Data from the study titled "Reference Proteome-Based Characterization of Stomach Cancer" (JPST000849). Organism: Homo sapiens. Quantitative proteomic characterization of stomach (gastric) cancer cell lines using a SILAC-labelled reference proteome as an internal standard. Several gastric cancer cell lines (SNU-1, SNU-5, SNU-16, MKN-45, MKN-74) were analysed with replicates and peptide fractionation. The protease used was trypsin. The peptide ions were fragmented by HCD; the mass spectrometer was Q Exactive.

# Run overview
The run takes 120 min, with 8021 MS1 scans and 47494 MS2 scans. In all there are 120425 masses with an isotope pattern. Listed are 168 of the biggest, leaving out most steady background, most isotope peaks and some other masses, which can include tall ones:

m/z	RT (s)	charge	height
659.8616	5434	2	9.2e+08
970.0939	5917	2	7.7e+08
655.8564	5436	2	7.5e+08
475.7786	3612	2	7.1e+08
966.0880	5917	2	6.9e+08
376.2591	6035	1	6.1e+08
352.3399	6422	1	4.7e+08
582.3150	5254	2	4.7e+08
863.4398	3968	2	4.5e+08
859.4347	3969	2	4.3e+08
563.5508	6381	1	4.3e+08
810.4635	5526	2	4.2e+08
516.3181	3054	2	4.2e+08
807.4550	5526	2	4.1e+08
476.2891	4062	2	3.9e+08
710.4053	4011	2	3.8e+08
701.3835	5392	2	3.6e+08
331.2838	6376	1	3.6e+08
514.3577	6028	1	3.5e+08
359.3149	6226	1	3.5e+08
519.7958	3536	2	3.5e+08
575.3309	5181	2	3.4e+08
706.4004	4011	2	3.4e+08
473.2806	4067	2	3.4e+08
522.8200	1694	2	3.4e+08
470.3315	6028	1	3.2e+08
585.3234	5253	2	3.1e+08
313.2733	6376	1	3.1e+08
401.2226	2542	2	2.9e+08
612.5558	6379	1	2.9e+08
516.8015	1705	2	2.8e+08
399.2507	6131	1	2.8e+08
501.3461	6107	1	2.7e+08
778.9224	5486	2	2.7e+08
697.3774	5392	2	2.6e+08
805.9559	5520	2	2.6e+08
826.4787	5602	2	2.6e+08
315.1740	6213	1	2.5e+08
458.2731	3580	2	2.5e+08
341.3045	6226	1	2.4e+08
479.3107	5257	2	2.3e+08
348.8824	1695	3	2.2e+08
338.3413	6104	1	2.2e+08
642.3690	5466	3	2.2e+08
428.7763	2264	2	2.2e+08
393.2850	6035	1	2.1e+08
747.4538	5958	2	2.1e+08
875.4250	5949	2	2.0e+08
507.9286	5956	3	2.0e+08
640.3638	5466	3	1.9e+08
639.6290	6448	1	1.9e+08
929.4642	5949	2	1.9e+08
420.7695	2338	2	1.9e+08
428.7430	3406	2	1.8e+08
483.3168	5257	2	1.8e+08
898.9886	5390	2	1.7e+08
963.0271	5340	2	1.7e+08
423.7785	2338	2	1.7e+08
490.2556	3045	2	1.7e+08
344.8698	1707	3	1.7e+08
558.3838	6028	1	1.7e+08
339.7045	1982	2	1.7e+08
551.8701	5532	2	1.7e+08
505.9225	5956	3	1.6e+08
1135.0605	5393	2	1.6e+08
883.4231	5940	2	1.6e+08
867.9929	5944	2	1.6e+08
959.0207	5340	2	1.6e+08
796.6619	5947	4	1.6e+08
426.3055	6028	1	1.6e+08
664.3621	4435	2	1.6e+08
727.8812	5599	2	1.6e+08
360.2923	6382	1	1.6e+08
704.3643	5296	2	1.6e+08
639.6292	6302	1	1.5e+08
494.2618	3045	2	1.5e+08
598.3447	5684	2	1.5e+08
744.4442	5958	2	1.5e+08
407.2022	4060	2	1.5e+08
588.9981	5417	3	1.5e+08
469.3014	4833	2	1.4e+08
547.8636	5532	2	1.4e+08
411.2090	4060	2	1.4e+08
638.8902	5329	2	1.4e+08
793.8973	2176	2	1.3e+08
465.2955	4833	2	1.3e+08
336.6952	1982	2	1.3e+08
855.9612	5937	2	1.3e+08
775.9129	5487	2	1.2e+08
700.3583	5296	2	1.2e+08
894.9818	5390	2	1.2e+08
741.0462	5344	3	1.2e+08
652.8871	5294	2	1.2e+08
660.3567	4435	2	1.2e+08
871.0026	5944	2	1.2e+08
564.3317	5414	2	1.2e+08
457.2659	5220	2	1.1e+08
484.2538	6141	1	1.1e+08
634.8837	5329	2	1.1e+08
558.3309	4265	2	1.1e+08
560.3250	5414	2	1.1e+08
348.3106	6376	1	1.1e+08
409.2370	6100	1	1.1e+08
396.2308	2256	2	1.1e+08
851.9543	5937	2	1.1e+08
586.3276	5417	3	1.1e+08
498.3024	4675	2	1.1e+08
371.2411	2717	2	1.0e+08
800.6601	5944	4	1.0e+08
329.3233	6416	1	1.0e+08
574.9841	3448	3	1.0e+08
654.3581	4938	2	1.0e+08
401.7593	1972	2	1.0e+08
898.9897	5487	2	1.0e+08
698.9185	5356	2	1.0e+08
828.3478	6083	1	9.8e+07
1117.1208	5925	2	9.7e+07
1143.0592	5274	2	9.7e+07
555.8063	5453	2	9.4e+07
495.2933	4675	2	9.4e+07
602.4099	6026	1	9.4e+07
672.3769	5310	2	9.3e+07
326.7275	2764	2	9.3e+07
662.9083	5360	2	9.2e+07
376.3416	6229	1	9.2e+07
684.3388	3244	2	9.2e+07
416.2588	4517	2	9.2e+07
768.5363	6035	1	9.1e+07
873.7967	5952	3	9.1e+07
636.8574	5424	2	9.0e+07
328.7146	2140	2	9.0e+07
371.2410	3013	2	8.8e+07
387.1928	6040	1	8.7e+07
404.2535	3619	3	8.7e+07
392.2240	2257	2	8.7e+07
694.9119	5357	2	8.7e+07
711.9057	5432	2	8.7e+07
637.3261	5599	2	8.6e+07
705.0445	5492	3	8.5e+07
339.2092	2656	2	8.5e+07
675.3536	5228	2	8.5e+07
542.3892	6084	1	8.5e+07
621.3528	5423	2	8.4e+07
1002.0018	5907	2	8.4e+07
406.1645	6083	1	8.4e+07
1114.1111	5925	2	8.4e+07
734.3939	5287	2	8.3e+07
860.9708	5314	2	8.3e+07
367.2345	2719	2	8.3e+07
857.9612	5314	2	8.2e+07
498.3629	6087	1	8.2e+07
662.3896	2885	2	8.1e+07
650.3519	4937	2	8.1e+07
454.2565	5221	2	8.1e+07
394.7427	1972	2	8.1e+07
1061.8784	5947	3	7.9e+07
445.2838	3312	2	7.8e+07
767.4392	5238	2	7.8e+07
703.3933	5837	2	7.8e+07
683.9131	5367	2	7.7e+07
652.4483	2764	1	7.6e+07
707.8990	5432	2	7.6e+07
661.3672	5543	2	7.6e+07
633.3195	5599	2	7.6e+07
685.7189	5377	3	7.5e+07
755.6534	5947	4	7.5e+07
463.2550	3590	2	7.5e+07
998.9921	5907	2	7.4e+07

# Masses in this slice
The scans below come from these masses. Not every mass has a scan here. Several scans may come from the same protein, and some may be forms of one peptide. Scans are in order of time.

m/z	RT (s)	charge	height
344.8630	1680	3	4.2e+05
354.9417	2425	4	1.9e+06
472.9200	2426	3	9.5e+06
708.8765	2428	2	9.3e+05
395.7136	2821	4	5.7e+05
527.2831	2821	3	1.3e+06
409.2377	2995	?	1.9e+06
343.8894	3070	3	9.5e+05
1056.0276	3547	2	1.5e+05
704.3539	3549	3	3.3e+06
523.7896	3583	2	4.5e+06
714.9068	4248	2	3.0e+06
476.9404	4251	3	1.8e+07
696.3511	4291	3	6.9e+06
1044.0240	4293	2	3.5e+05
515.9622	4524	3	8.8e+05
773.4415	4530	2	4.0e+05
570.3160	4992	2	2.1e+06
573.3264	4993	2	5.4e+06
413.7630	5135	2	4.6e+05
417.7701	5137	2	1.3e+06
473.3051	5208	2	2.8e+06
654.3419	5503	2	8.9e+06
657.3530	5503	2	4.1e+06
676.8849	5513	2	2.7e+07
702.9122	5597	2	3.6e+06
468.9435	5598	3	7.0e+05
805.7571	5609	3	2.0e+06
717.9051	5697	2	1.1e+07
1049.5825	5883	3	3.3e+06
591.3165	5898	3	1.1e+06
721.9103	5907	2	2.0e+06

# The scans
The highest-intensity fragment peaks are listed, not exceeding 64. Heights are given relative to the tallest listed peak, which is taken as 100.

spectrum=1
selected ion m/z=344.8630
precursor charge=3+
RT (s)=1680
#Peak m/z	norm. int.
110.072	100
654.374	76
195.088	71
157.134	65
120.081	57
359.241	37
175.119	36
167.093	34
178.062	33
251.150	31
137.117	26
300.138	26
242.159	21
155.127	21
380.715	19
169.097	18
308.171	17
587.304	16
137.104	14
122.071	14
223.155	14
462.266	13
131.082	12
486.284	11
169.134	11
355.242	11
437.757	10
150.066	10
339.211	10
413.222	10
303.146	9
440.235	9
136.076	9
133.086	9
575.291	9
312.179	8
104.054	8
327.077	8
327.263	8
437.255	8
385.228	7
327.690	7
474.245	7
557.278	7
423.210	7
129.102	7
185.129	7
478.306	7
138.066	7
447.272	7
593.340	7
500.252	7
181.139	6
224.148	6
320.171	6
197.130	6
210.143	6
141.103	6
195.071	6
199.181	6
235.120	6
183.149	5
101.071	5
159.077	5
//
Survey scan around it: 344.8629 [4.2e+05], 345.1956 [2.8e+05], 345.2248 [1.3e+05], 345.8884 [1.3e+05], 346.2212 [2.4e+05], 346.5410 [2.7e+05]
Possible sequences:
1) ALGHPAMLSK[Label:13C(6)15N(2)], firm
Fragment matches: y1 155.127, y2 242.159, y3 355.242, y4 486.284, y6 654.374, y6^2 327.690, b2 185.129, y1-H2O 137.117, y2-H2O 224.148, a2 157.134, internal PAM 300.138, internal LGH 308.171, internal PAML 413.222, internal PAMLS 500.252, M immonium 104.054, H immonium 110.072

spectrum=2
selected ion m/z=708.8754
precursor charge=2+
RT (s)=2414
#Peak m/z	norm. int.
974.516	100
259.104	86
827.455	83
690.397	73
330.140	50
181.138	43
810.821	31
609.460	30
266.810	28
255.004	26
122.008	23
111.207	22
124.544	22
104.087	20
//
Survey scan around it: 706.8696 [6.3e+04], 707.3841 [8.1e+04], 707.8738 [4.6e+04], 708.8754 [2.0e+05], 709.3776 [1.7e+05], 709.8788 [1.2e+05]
Possible sequences:
1) SGNALFHASTLHR[Label:13C(6)], firm
Fragment matches: y1 181.138, y6 690.397, y7 827.455, y8 974.516, b3 259.104, b4 330.140

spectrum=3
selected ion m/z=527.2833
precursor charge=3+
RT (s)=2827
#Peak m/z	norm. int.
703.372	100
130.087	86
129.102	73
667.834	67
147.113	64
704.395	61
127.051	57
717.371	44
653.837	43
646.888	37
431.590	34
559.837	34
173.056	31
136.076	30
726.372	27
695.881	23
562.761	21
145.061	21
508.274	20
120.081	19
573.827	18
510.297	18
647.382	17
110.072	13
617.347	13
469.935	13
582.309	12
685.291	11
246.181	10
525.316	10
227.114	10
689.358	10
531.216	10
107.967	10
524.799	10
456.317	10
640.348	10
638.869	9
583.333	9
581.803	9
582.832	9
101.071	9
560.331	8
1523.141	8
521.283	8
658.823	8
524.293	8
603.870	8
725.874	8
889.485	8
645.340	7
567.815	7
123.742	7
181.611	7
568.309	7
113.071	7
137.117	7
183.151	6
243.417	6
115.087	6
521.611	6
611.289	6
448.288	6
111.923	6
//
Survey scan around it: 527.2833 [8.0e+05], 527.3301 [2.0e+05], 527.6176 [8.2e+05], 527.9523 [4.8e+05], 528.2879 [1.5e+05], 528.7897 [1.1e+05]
Possible sequences:
1) GDDSRPGPWRPLVK, firm
Fragment matches: y1 147.113, y2 246.181, y4 456.317, y9^2 525.316, y11^2 646.888, y11^3 431.590, y12^2 704.395, y12^3 469.935, y13^3 508.274, b2 173.056, b5 531.216, b7 685.291, b10^2 562.761, b11^2 611.289, b12^2 667.834, b13^2 717.371, y1-H2O 129.102, y1-NH3 130.087, y12-NH3^2 695.881, b12-H2O^2 658.823, a2 145.061, prec-H2O^3 521.283, prec-NH3^3 521.611

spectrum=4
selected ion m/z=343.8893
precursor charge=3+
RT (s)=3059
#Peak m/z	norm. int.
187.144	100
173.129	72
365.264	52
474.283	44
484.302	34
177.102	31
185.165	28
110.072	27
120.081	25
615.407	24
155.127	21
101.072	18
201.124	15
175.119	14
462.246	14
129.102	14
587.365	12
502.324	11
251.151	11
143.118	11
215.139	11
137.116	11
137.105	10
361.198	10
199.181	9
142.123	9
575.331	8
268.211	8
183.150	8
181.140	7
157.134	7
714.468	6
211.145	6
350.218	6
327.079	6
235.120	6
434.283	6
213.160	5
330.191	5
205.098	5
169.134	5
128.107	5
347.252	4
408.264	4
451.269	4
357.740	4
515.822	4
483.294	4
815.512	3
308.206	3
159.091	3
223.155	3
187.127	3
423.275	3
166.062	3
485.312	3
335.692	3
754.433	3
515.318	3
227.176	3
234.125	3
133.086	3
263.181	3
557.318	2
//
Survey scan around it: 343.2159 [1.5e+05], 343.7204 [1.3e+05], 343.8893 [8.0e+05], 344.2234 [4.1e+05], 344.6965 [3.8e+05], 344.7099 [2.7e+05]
Possible sequences:
1) TLTVLHPLK[Label:13C(6)15N(2)], firm
Fragment matches: y1 155.127, y2 268.211, y3 365.264, y4 502.324, y5 615.407, y5^2 308.206, y6 714.468, y6^2 357.740, y7 815.512, y7^2 408.264, b2 215.139, y1-H2O 137.116, y3-H2O 347.252, a2 187.144, internal VLH 350.218, internal TVLH 451.269, H immonium 110.072

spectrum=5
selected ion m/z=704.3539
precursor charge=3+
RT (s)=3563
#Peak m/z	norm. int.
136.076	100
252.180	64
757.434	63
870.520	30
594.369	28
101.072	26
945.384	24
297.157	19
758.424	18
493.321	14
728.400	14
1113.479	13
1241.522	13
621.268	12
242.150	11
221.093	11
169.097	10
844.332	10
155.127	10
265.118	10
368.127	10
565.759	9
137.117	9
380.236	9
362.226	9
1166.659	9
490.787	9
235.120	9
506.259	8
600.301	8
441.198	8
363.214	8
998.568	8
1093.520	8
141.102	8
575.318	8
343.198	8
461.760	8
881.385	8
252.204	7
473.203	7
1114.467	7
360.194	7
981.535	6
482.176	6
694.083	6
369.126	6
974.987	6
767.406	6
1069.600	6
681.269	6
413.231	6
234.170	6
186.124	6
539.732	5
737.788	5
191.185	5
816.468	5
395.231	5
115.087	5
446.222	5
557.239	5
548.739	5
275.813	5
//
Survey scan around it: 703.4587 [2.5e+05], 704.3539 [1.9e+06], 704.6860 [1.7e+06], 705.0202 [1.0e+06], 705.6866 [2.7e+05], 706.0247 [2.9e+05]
Possible sequences:
1) YGM[Oxidation]NPHQTPAQLYTLQPK[Label:13C(6)15N(2)], firm
Fragment matches: y1 155.127, y2 252.180, y3 380.236, y4 493.321, y5 594.369, y6 757.434, y7 870.520, y8 998.568, y9 1069.600, y10 1166.659, b2 221.093, b3 368.127, b4 482.176, b7 844.332, b8 945.384, b8^2 473.203, b10 1113.479, b10^2 557.239, b11 1241.522, b11^2 621.268, y1-H2O 137.117, y2-H2O 234.170, y3-H2O 362.226, y3-NH3 363.214, y8-NH3 981.535, y8-H2O^2 490.787, y10-NH3^2 575.318, b8-CH4SO 881.385, b10-NH3^2 548.739, internal PA-CO 141.102, internal PA 169.097, internal PH 235.120, internal QL 242.150, internal YT 265.118, internal PAQ 297.157, internal TLQ 343.198, internal QLYT 506.259, Q immonium 101.072, Y immonium 136.076

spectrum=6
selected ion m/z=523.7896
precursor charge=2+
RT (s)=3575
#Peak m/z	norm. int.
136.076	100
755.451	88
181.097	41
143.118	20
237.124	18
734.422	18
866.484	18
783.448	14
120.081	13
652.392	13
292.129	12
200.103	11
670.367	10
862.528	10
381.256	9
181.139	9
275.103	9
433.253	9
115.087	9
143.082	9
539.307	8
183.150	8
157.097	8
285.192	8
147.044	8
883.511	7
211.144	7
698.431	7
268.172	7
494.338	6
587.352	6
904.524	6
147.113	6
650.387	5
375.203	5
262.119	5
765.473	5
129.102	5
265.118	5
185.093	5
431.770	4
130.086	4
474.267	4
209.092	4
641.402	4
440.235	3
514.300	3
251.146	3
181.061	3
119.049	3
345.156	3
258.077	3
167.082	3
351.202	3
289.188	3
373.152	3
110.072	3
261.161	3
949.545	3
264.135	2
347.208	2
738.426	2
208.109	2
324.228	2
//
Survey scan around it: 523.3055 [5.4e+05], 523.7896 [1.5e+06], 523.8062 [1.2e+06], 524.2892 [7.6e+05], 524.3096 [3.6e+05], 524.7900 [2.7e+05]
Possible sequences:
1) YQGGFLISR[Label:13C(6)], firm
Fragment matches: y1 181.139, y2 268.172, y3 381.256, y4 494.338, y5 641.402, y6 698.431, y7 755.451, y8 883.511, b2 292.129, y2-NH3 251.146, y7-NH3 738.426, y8-NH3 866.484, y8-H2O^2 433.253, b2-NH3 275.103, a2 264.135, internal FL 261.161, internal GGF 262.119, internal GGFL 375.203, F immonium 120.081, Y immonium 136.076

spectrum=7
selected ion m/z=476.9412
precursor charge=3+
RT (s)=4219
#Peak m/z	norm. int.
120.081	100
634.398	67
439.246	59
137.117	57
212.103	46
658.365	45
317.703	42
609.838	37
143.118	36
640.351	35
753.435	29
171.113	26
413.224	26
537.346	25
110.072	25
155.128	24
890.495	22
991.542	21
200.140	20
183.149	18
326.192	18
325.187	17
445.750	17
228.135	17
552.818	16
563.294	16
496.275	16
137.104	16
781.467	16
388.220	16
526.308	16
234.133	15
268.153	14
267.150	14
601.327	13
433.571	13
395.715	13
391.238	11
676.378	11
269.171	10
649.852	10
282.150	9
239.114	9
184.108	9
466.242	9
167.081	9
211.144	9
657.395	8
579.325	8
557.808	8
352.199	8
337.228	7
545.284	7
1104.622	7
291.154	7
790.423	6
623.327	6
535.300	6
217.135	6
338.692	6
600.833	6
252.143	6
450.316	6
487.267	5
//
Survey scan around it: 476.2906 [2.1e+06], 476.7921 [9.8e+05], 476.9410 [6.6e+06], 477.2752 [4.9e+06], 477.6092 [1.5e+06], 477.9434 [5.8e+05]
Possible sequences:
1) LPNLTHLNLSGNK[Label:13C(6)15N(2)], firm
Fragment matches: y1 155.128, y2 269.171, y3 326.192, y4 413.224, y5 526.308, y6 640.351, y7 753.435, y8 890.495, y8^2 445.750, y9 991.542, y9^2 496.275, y10 1104.622, y10^2 552.818, y11^2 609.838, y12^2 658.365, y12^3 439.246, b2 211.144, b3 325.187, b6 676.378, b6^2 338.692, y1-H2O 137.117, y2-NH3 252.143, y6-NH3 623.327, y9-H2O^2 487.267, y11-H2O^2 600.833, y11-NH3^2 601.327, y12-NH3^2 649.852, a2 183.149, internal LTH 352.199, internal NLTH 466.242, internal PNLTH 563.294, H immonium 110.072

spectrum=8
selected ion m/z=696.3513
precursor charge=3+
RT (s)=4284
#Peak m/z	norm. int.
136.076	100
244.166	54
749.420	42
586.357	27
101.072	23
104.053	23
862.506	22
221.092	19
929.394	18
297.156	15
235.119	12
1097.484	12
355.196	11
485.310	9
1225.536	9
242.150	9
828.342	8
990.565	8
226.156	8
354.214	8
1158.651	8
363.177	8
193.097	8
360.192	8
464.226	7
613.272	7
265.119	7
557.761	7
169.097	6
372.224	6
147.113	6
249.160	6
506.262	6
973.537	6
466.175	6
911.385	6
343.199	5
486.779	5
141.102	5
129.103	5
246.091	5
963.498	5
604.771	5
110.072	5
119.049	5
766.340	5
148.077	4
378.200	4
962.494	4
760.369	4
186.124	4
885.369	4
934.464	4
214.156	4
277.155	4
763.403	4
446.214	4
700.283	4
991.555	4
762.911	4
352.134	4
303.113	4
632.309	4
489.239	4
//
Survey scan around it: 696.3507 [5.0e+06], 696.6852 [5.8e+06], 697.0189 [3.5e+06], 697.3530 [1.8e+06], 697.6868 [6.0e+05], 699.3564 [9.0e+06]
Possible sequences:
1) YGMNPHQTPAQLYTLQPK, firm
Fragment matches: y1 147.113, y2 244.166, y3 372.224, y4 485.310, y5 586.357, y6 749.420, y7 862.506, y8 990.565, y10 1158.651, y13^2 762.911, y17^2 962.494, b2 221.092, b3 352.134, b4 466.175, b6 700.283, b7 828.342, b8 929.394, b10 1097.484, b11 1225.536, b11^2 613.272, y1-H2O 129.103, y2-H2O 226.156, y3-H2O 354.214, y3-NH3 355.196, y8-NH3 973.537, y8-H2O^2 486.779, b8-H2O 911.385, a2 193.097, internal PA-CO 141.102, internal PA 169.097, internal QL-CO 214.156, internal PH 235.119, internal QL 242.150, internal MN 246.091, internal LY-CO 249.160, internal YT 265.119, internal LY 277.155, internal PAQ 297.156, internal GMN 303.113, internal TLQ 343.199, internal LYT-H2O 360.192, internal PHQ 363.177, internal LYT 378.200, internal PHQT 464.226, internal QLYT 506.262, Q immonium 101.072, M immonium 104.053, H immonium 110.072, Y immonium 136.076

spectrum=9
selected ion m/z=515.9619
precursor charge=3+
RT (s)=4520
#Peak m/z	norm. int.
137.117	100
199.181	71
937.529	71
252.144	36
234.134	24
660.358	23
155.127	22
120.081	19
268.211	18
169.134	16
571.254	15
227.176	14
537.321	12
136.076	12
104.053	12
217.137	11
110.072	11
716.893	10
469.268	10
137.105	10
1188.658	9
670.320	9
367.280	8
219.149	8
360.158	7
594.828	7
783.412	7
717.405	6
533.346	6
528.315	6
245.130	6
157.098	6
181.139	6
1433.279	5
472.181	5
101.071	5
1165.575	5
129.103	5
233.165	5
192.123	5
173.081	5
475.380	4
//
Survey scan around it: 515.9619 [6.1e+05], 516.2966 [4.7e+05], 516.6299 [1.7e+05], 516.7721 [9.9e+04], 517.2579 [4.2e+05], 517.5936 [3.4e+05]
Possible sequences:
1) ILMDK[Label:13C(6)15N(2)]PEMNVVLK[Label:13C(6)15N(2)], firm
Fragment matches: y1 155.127, y2 268.211, y3 367.280, y8 937.529, y8^2 469.268, y9^2 537.321, y10 1188.658, y11^2 660.358, y12^2 716.893, b2 227.176, y1-H2O 137.117, y9-H2O^2 528.315, a2 199.181, internal LM-CO 217.137, internal LM 245.130, internal DK[Label:13C(6)15N(2)] 252.144, internal LMD 360.158, internal PEMNV 571.254, internal PEMNVV 670.320, M immonium 104.053

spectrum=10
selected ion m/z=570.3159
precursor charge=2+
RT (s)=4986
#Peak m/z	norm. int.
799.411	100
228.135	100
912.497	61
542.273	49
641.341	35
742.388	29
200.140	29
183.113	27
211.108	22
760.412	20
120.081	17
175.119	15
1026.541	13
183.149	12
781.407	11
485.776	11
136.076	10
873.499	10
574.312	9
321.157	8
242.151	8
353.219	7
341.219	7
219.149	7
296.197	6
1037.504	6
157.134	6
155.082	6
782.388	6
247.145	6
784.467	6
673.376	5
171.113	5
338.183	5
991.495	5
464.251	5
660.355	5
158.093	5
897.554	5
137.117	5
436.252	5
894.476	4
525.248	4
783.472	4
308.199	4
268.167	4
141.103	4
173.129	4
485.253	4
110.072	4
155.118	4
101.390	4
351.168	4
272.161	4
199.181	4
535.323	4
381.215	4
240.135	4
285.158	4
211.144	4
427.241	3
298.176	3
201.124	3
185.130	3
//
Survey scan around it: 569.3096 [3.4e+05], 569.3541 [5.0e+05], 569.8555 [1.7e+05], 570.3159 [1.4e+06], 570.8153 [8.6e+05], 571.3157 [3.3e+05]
Possible sequences:
1) LNLGTVGFYR, firm
Fragment matches: y1 175.119, y2 338.183, y3 485.253, y4 542.273, y5 641.341, y6 742.388, y7 799.411, y8 912.497, y9 1026.541, b2 228.135, b3 341.219, y1-NH3 158.093, y2-NH3 321.157, y4-NH3 525.248, y7-H2O 781.407, y7-NH3 782.388, b2-NH3 211.108, b4-NH3 381.215, a2 200.140, internal LG 171.113, internal TV-CO 173.129, internal TV-H2O 183.113, internal TV 201.124, internal LGT 272.161, internal NLG 285.158, F immonium 120.081, Y immonium 136.076

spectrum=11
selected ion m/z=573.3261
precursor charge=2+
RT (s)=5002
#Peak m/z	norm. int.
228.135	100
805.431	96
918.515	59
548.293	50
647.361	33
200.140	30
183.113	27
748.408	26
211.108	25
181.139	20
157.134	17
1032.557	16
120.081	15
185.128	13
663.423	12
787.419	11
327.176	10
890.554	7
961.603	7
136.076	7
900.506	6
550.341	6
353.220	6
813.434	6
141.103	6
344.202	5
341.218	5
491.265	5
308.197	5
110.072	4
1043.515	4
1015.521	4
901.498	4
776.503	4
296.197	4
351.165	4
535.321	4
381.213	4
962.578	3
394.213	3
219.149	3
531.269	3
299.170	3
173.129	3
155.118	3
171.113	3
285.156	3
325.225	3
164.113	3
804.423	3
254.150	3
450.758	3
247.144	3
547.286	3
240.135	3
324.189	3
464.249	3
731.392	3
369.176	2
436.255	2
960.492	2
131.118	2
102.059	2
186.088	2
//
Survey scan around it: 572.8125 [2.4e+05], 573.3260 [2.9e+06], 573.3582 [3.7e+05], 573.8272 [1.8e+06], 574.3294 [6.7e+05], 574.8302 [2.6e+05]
Relative to scan 10, the neutral mass is about 6.02 Da heavier. Shared peaks include scan 10's b2 and b3. Moved by the same mass: scan 10's y1 to 181.139, y2 to 344.202, y4 to 548.293, y5 to 647.361, y6 to 748.408.
Possible sequences:
1) LNLGTVGFYR[Label:13C(6)], firm
Fragment matches: y1 181.139, y2 344.202, y4 548.293, y5 647.361, y6 748.408, y7 805.431, y8 918.515, y9 1032.557, b2 228.135, b3 341.218, y1-NH3 164.113, y2-NH3 327.176, y4-NH3 531.269, y7-H2O 787.419, y7-H2O^2 394.213, y8-H2O 900.506, y8-H2O^2 450.758, b2-NH3 211.108, b4-NH3 381.213, a2 200.140, internal LG 171.113, internal NLG 285.156, F immonium 120.081, Y immonium 136.076

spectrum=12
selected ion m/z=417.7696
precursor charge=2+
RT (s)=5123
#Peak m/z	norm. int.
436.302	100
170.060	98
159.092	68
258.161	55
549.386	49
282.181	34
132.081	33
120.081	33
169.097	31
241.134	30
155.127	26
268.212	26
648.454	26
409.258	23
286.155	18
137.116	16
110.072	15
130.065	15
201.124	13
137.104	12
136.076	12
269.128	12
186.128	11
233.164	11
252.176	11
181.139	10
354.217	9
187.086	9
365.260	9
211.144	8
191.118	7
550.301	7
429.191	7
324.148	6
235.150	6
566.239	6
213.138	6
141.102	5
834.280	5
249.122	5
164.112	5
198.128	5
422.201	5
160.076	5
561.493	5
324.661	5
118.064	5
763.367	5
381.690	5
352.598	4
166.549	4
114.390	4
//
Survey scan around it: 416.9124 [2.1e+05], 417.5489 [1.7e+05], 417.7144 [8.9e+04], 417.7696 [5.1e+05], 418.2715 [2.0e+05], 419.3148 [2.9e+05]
Possible sequences:
1) WVIPALK[Label:13C(6)15N(2)], firm
Fragment matches: y1 155.127, y2 268.212, y4 436.302, y5 549.386, y6 648.454, b2 286.155, y1-H2O 137.116, a2 258.161, prec-NH3^2 409.258, internal PA-CO 141.102, internal PA 169.097, internal IP 211.144, internal IPA 282.181, W immonium 159.092

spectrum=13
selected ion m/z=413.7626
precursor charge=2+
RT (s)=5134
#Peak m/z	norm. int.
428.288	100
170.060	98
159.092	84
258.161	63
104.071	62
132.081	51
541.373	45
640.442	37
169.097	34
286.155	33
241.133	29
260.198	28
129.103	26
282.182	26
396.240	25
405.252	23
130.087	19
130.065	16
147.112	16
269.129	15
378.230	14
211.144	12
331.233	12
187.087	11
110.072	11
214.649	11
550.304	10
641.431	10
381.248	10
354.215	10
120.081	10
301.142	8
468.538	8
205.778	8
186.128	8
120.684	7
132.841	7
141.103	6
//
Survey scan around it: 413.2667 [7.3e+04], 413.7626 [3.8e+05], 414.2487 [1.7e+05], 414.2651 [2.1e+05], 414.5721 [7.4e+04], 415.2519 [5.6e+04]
Against scan 12, the neutral mass is about 8.01 Da lighter. The peaks in common include scan 12's b2. Moved by the same mass: that scan's y1 to 147.112, y2 to 260.198, y4 to 428.288, y5 to 541.373, y6 to 640.442.
Possible sequences:
1) WVIPALK, firm
Fragment matches: y1 147.112, y2 260.198, y3 331.233, y4 428.288, y4^2 214.649, y5 541.373, y6 640.442, b2 286.155, y1-H2O 129.103, y1-NH3 130.087, a2 258.161, prec-NH3^2 405.252, internal PA-CO 141.103, internal PA 169.097, internal IP 211.144, internal IPA 282.182, internal VIPA 381.248, W immonium 159.092

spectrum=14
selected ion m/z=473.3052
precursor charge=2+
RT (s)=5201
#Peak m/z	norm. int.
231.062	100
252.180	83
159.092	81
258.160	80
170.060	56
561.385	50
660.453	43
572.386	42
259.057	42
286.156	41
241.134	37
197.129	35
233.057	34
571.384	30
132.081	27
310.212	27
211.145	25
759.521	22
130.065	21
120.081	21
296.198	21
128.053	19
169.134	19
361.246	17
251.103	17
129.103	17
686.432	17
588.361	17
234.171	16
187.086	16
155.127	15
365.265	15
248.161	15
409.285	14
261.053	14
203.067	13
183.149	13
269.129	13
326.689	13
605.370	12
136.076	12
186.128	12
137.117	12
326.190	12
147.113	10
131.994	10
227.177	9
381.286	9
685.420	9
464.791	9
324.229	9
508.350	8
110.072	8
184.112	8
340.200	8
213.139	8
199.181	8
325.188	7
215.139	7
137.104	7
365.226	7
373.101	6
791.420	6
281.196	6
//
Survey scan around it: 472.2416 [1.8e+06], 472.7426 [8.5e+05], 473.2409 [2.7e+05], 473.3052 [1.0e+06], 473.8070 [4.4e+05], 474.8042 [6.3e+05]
Possible sequences:
1) WVVPVLPK[Label:13C(6)15N(2)], firm
Fragment matches: y1 155.127, y2 252.180, y3 365.265, y5 561.385, y5^2 281.196, y6 660.453, y7 759.521, b2 286.156, y1-H2O 137.117, y2-H2O 234.171, a2 258.160, prec-NH3^2 464.791, internal VVP 296.198, internal PVL 310.212, W immonium 159.092

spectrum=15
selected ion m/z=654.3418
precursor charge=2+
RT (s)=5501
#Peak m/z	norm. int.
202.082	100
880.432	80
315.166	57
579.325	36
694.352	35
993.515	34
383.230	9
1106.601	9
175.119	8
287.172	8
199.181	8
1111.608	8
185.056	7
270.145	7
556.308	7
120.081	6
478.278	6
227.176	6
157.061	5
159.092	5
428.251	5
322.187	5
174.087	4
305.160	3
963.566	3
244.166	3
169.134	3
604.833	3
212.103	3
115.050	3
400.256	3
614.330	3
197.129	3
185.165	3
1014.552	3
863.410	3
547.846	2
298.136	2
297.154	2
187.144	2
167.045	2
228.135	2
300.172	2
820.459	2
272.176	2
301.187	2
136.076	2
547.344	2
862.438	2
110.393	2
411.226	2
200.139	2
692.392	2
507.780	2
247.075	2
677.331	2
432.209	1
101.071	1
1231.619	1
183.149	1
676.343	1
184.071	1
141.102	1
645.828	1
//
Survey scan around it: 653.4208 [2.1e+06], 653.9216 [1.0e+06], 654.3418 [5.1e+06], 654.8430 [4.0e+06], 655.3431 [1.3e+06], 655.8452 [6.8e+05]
Possible sequences:
1) SNLLWDTGVFR, firm
Fragment matches: y1 175.119, y2 322.187, y4 478.278, y5 579.325, y6 694.352, y7 880.432, y8 993.515, y9 1106.601, b2 202.082, b3 315.166, b4 428.251, b5 614.330, y2-NH3 305.160, y6-H2O 676.343, y6-NH3 677.331, y7-NH3 863.410, y7-NH3^2 432.209, b2-H2O 184.071, b2-NH3 185.056, b3-H2O 297.154, b3-NH3 298.136, b4-NH3 411.226, a2 174.087, a3 287.172, a4 400.256, prec-NH3^2 645.828, internal LL-CO 199.181, internal NL-CO 200.139, internal LL 227.176, internal NL 228.135, internal LW-CO 272.176, internal LW 300.172, F immonium 120.081, W immonium 159.092

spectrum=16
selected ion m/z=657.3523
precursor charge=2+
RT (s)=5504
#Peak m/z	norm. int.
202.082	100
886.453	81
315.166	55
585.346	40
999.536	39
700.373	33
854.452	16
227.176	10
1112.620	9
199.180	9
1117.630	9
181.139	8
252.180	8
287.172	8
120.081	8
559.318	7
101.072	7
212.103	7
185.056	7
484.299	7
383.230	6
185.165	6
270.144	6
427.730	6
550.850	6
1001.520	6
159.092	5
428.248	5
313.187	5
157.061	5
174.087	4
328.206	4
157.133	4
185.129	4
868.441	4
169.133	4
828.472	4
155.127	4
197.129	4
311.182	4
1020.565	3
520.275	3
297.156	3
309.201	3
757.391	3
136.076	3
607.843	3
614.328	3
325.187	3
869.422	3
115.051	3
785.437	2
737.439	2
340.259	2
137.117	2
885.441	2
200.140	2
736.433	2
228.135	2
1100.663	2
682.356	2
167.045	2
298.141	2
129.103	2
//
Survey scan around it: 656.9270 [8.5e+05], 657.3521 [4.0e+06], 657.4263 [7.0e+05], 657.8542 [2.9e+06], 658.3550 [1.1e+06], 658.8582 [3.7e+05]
Relative to scan 15, the neutral mass is about 6.02 Da heavier. Shared peaks include scan 15's b2, b3, b4 and b5. Moved by the same mass: scan 15's y1 to 181.139, y2 to 328.206, y4 to 484.299, y5 to 585.346, y6 to 700.373.
Possible sequences:
1) SNLLWDTGVFR[Label:13C(6)], firm
Fragment matches: y1 181.139, y2 328.206, y4 484.299, y5 585.346, y6 700.373, y7 886.453, y8 999.536, y9 1112.620, b2 202.082, b3 315.166, b4 428.248, b5 614.328, y2-NH3 311.182, y6-H2O 682.356, y7-H2O 868.441, b2-NH3 185.056, b3-H2O 297.156, b3-NH3 298.141, b8-H2O 869.422, a2 174.087, a3 287.172, internal LL-CO 199.180, internal NL-CO 200.140, internal LL 227.176, internal NL 228.135, F immonium 120.081, W immonium 159.092

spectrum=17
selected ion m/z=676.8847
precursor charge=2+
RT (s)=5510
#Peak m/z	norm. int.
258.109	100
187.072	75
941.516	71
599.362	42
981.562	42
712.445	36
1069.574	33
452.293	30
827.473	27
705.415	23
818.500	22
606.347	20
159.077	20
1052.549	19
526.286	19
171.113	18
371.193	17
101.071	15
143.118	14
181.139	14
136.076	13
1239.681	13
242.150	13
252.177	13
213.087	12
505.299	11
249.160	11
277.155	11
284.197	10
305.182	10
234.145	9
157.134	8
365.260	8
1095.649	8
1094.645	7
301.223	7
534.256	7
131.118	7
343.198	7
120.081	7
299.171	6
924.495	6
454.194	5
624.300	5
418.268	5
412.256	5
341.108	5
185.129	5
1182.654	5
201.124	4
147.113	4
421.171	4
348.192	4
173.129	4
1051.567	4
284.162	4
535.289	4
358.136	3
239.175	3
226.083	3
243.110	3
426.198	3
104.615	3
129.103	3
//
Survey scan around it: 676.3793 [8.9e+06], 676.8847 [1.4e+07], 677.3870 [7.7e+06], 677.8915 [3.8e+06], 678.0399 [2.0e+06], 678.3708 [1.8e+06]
Possible sequences:
1) LGLQNDLFSLAR[Label:13C(6)], firm
Fragment matches: y1 181.139, y2 252.177, y3 365.260, y4 452.293, y5 599.362, y6 712.445, y7 827.473, y8 941.516, y9 1069.574, y9^2 535.289, y10 1182.654, y11 1239.681, b2 171.113, b3 284.197, b4 412.256, y8-NH3 924.495, y9-H2O 1051.567, y9-NH3 1052.549, y9-H2O^2 526.286, b6-NH3 624.300, a2 143.118, internal LA-CO 157.134, internal SL-CO 173.129, internal LA 185.129, internal SL 201.124, internal LQ 242.150, internal QN 243.110, internal GLQ 299.171, internal LFS 348.192, internal QND 358.136, Q immonium 101.071, F immonium 120.081

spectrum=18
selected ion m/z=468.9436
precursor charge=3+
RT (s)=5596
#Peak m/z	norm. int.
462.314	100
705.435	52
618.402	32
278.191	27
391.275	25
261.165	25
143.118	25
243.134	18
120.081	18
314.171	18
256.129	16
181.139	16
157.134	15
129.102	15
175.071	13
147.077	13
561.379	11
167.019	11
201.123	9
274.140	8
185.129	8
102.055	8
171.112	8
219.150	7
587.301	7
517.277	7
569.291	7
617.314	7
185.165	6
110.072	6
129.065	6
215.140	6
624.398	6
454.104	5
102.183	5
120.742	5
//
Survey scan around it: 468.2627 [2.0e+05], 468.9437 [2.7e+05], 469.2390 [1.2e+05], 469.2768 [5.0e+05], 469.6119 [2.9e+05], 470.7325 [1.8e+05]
Possible sequences:
1) SSVLEALSGVALPR[Label:13C(6)], firm
Fragment matches: y1 181.139, y2 278.191, y3 391.275, y4 462.314, y5 561.379, y6 618.402, y7 705.435, b2 175.071, b3 274.140, b6 587.301, y2-NH3 261.165, b3-H2O 256.129, b6-H2O 569.291, a2 147.077, internal VA-CO 143.118, internal AL-CO 157.134, internal VA 171.112, internal AL 185.129, internal LS 201.123, internal LE-CO 215.140, internal LE 243.134, internal LEA 314.171, E immonium 102.055

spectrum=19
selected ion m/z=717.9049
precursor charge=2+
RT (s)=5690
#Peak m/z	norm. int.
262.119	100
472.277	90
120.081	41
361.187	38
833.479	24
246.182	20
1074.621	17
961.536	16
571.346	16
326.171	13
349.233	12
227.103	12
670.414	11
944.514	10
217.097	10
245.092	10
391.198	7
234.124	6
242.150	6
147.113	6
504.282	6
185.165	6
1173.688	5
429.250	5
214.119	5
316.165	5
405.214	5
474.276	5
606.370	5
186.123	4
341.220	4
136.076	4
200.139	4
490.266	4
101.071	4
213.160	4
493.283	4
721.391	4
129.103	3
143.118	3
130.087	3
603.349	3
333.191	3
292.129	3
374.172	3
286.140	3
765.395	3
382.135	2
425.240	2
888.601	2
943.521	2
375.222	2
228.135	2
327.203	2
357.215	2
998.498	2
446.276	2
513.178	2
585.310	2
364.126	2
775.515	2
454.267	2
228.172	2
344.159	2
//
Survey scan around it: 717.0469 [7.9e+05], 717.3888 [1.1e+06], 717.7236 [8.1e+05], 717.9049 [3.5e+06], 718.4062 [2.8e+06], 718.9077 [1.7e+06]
Possible sequences:
1) FNVLQYVVPEVK, firm
Fragment matches: y1 147.113, y2 246.182, y3 375.222, y4 472.277, y5 571.346, y6 670.414, y7 833.479, y8 961.536, y9 1074.621, y10 1173.688, b2 262.119, b3 361.187, b4 474.276, b6 765.395, y1-H2O 129.103, y1-NH3 130.087, y2-H2O 228.172, y3-H2O 357.215, y4-H2O 454.267, y8-H2O 943.521, y8-NH3 944.514, b2-NH3 245.092, b3-NH3 344.159, b5-NH3 585.310, a2 234.124, a3 333.191, a4 446.276, internal VL-CO 185.165, internal NV-CO 186.123, internal VL 213.160, internal NV 214.119, internal PE 227.103, internal LQ 242.150, internal QY 292.129, internal VPE 326.171, internal NVL 327.203, internal VLQ 341.220, internal QYV 391.198, internal LQY 405.214, internal VVPE 425.240, internal QYVV 490.266, internal VLQY 504.282, Q immonium 101.071, F immonium 120.081, Y immonium 136.076

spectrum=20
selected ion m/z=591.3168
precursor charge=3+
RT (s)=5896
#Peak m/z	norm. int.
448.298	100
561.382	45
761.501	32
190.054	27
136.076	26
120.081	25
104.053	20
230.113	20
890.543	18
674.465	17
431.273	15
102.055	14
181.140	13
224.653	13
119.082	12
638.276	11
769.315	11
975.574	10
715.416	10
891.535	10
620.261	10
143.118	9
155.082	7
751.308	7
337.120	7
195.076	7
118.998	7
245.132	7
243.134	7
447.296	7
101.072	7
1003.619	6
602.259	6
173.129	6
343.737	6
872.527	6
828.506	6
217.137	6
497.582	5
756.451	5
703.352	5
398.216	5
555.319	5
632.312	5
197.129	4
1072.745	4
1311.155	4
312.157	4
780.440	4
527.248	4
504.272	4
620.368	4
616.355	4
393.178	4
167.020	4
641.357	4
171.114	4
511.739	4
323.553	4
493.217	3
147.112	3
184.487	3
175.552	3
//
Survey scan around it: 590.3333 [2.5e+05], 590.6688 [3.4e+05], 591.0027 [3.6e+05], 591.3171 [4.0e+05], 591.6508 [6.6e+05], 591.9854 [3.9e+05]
Possible sequences:
1) TQYSSAMLESLLPGIR[Label:13C(6)], firm
Fragment matches: y1 181.140, y4 448.298, y4^2 224.653, y5 561.382, y6 674.465, y7 761.501, y8 890.543, y9 1003.619, b2 230.113, b3 393.178, b6 638.276, b7 769.315, y4-NH3 431.273, y8-H2O 872.527, b6-H2O 620.261, b7-H2O 751.308, internal GI-CO 143.118, internal PG 155.082, internal GI 171.114, internal ML-CO 217.137, internal LE 243.134, internal ML 245.132, Q immonium 101.072, E immonium 102.055, M immonium 104.053, Y immonium 136.076

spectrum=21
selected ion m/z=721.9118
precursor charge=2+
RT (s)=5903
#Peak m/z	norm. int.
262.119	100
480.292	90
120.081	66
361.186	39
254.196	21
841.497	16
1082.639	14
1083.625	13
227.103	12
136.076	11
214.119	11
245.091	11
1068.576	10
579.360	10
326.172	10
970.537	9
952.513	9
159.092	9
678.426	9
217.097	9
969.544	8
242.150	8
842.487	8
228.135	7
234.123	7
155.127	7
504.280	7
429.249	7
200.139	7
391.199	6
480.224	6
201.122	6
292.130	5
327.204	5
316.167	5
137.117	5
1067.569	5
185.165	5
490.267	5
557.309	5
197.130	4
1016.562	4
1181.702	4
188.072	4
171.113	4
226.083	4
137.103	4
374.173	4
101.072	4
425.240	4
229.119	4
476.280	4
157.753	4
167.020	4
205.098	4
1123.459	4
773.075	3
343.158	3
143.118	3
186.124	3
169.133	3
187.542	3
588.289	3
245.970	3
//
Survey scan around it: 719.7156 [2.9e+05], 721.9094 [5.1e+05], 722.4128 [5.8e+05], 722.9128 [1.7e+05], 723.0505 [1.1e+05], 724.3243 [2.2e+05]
Relative to scan 19, the neutral mass is about 8.01 Da heavier. The peaks in common include scan 19's b2 and b3. Moved by the same mass: scan 19's y1 to 155.127, y2 to 254.196, y4 to 480.292, y5 to 579.360, y6 to 678.426.
Possible sequences:
1) FNVLQYVVPEVK[Label:13C(6)15N(2)], firm
Fragment matches: y1 155.127, y2 254.196, y4 480.292, y5 579.360, y6 678.426, y7 841.497, y8 969.544, y9 1082.639, y10 1181.702, b2 262.119, b3 361.186, y1-H2O 137.117, b2-NH3 245.091, a2 234.123, internal VP-CO 169.133, internal NV-CO 186.124, internal VP 197.130, internal EV-CO 201.122, internal NV 214.119, internal PE 227.103, internal EV 229.119, internal LQ 242.150, internal QY 292.130, internal VPE 326.172, internal NVL 327.204, internal QYV 391.199, internal VVPE 425.240, internal QYVV 490.267, internal VLQY 504.280, Q immonium 101.072, F immonium 120.081, Y immonium 136.076

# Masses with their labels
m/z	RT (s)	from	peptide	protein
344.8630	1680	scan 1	ALGHPAMLSK[Label:13C(6)15N(2)]	USP9X
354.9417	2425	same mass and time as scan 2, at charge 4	SGNALFHASTLHR[Label:13C(6)]	EIF3A
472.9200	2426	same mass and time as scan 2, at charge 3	SGNALFHASTLHR[Label:13C(6)]	EIF3A
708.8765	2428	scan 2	SGNALFHASTLHR[Label:13C(6)]	EIF3A
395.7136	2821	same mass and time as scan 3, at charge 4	GDDSRPGPWRPLVK	EIF3A
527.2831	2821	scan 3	GDDSRPGPWRPLVK	EIF3A
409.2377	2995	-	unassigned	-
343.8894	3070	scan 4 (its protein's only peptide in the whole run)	TLTVLHPLK[Label:13C(6)15N(2)]	YIPF5 (rests on one peptide)
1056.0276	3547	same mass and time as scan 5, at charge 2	YGM[Oxidation]NPHQTPAQLYTLQPK[Label:13C(6)15N(2)]	ATIC
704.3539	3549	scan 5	YGM[Oxidation]NPHQTPAQLYTLQPK[Label:13C(6)15N(2)]	ATIC
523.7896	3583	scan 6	YQGGFLISR[Label:13C(6)]	NPEPPS
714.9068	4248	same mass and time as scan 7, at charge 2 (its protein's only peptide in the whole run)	LPNLTHLNLSGNK[Label:13C(6)15N(2)]	ANP32B (rests on one peptide)
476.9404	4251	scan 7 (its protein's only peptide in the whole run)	LPNLTHLNLSGNK[Label:13C(6)15N(2)]	ANP32B (rests on one peptide)
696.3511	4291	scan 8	YGMNPHQTPAQLYTLQPK	ATIC
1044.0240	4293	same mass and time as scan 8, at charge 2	YGMNPHQTPAQLYTLQPK	ATIC
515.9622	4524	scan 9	ILMDK[Label:13C(6)15N(2)]PEMNVVLK[Label:13C(6)15N(2)]	NPEPPS
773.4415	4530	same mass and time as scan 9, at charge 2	ILMDK[Label:13C(6)15N(2)]PEMNVVLK[Label:13C(6)15N(2)]	NPEPPS
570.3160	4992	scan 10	LNLGTVGFYR	NPEPPS
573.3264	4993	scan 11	LNLGTVGFYR[Label:13C(6)]	NPEPPS
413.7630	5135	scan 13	WVIPALK	USP9X (or a close relative)
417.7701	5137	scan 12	WVIPALK[Label:13C(6)15N(2)]	USP9X (or a close relative)
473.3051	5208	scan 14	WVVPVLPK[Label:13C(6)15N(2)]	USP9X (or a close relative)
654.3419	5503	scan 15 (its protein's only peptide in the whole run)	SNLLWDTGVFR	APOBEC3D (or a close relative) (rests on one peptide)
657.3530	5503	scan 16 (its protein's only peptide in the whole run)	SNLLWDTGVFR[Label:13C(6)]	APOBEC3D (or a close relative) (rests on one peptide)
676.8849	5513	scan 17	LGLQNDLFSLAR[Label:13C(6)]	NPEPPS
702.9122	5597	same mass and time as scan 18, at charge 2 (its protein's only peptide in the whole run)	SSVLEALSGVALPR[Label:13C(6)]	MX2 (or a close relative) (rests on one peptide)
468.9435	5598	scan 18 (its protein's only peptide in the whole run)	SSVLEALSGVALPR[Label:13C(6)]	MX2 (or a close relative) (rests on one peptide)
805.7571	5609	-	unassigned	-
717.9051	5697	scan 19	FNVLQYVVPEVK	EIF3A
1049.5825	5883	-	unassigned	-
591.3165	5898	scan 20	TQYSSAMLESLLPGIR[Label:13C(6)]	NPEPPS
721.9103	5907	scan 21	FNVLQYVVPEVK[Label:13C(6)15N(2)]	EIF3A

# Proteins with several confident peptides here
- Scans 1, 12, 13 and 14: 3 peptides of Ubiquitin carboxyl-terminal hydrolase 9X (USP9X, Q93008). These scans cover residues 84-91, 565-571 and 1703-1712 of its 2554 residues. 2 of the peptides could also come from a close relative.
- Scans 2, 3, 19 and 21: 3 peptides of Eukaryotic translation initiation factor 3 subunit A (EIF3A, Q14152). These scans cover residues 286-298, 377-388 and 1161-1174 of its 1382 residues.
- Scans 6, 9, 10, 11, 17 and 20: 5 peptides of Puromycin-sensitive aminopeptidase (NPEPPS, P55786). These scans cover residues 559-571, 581-606, 616-627 and 842-850 of its 919 residues.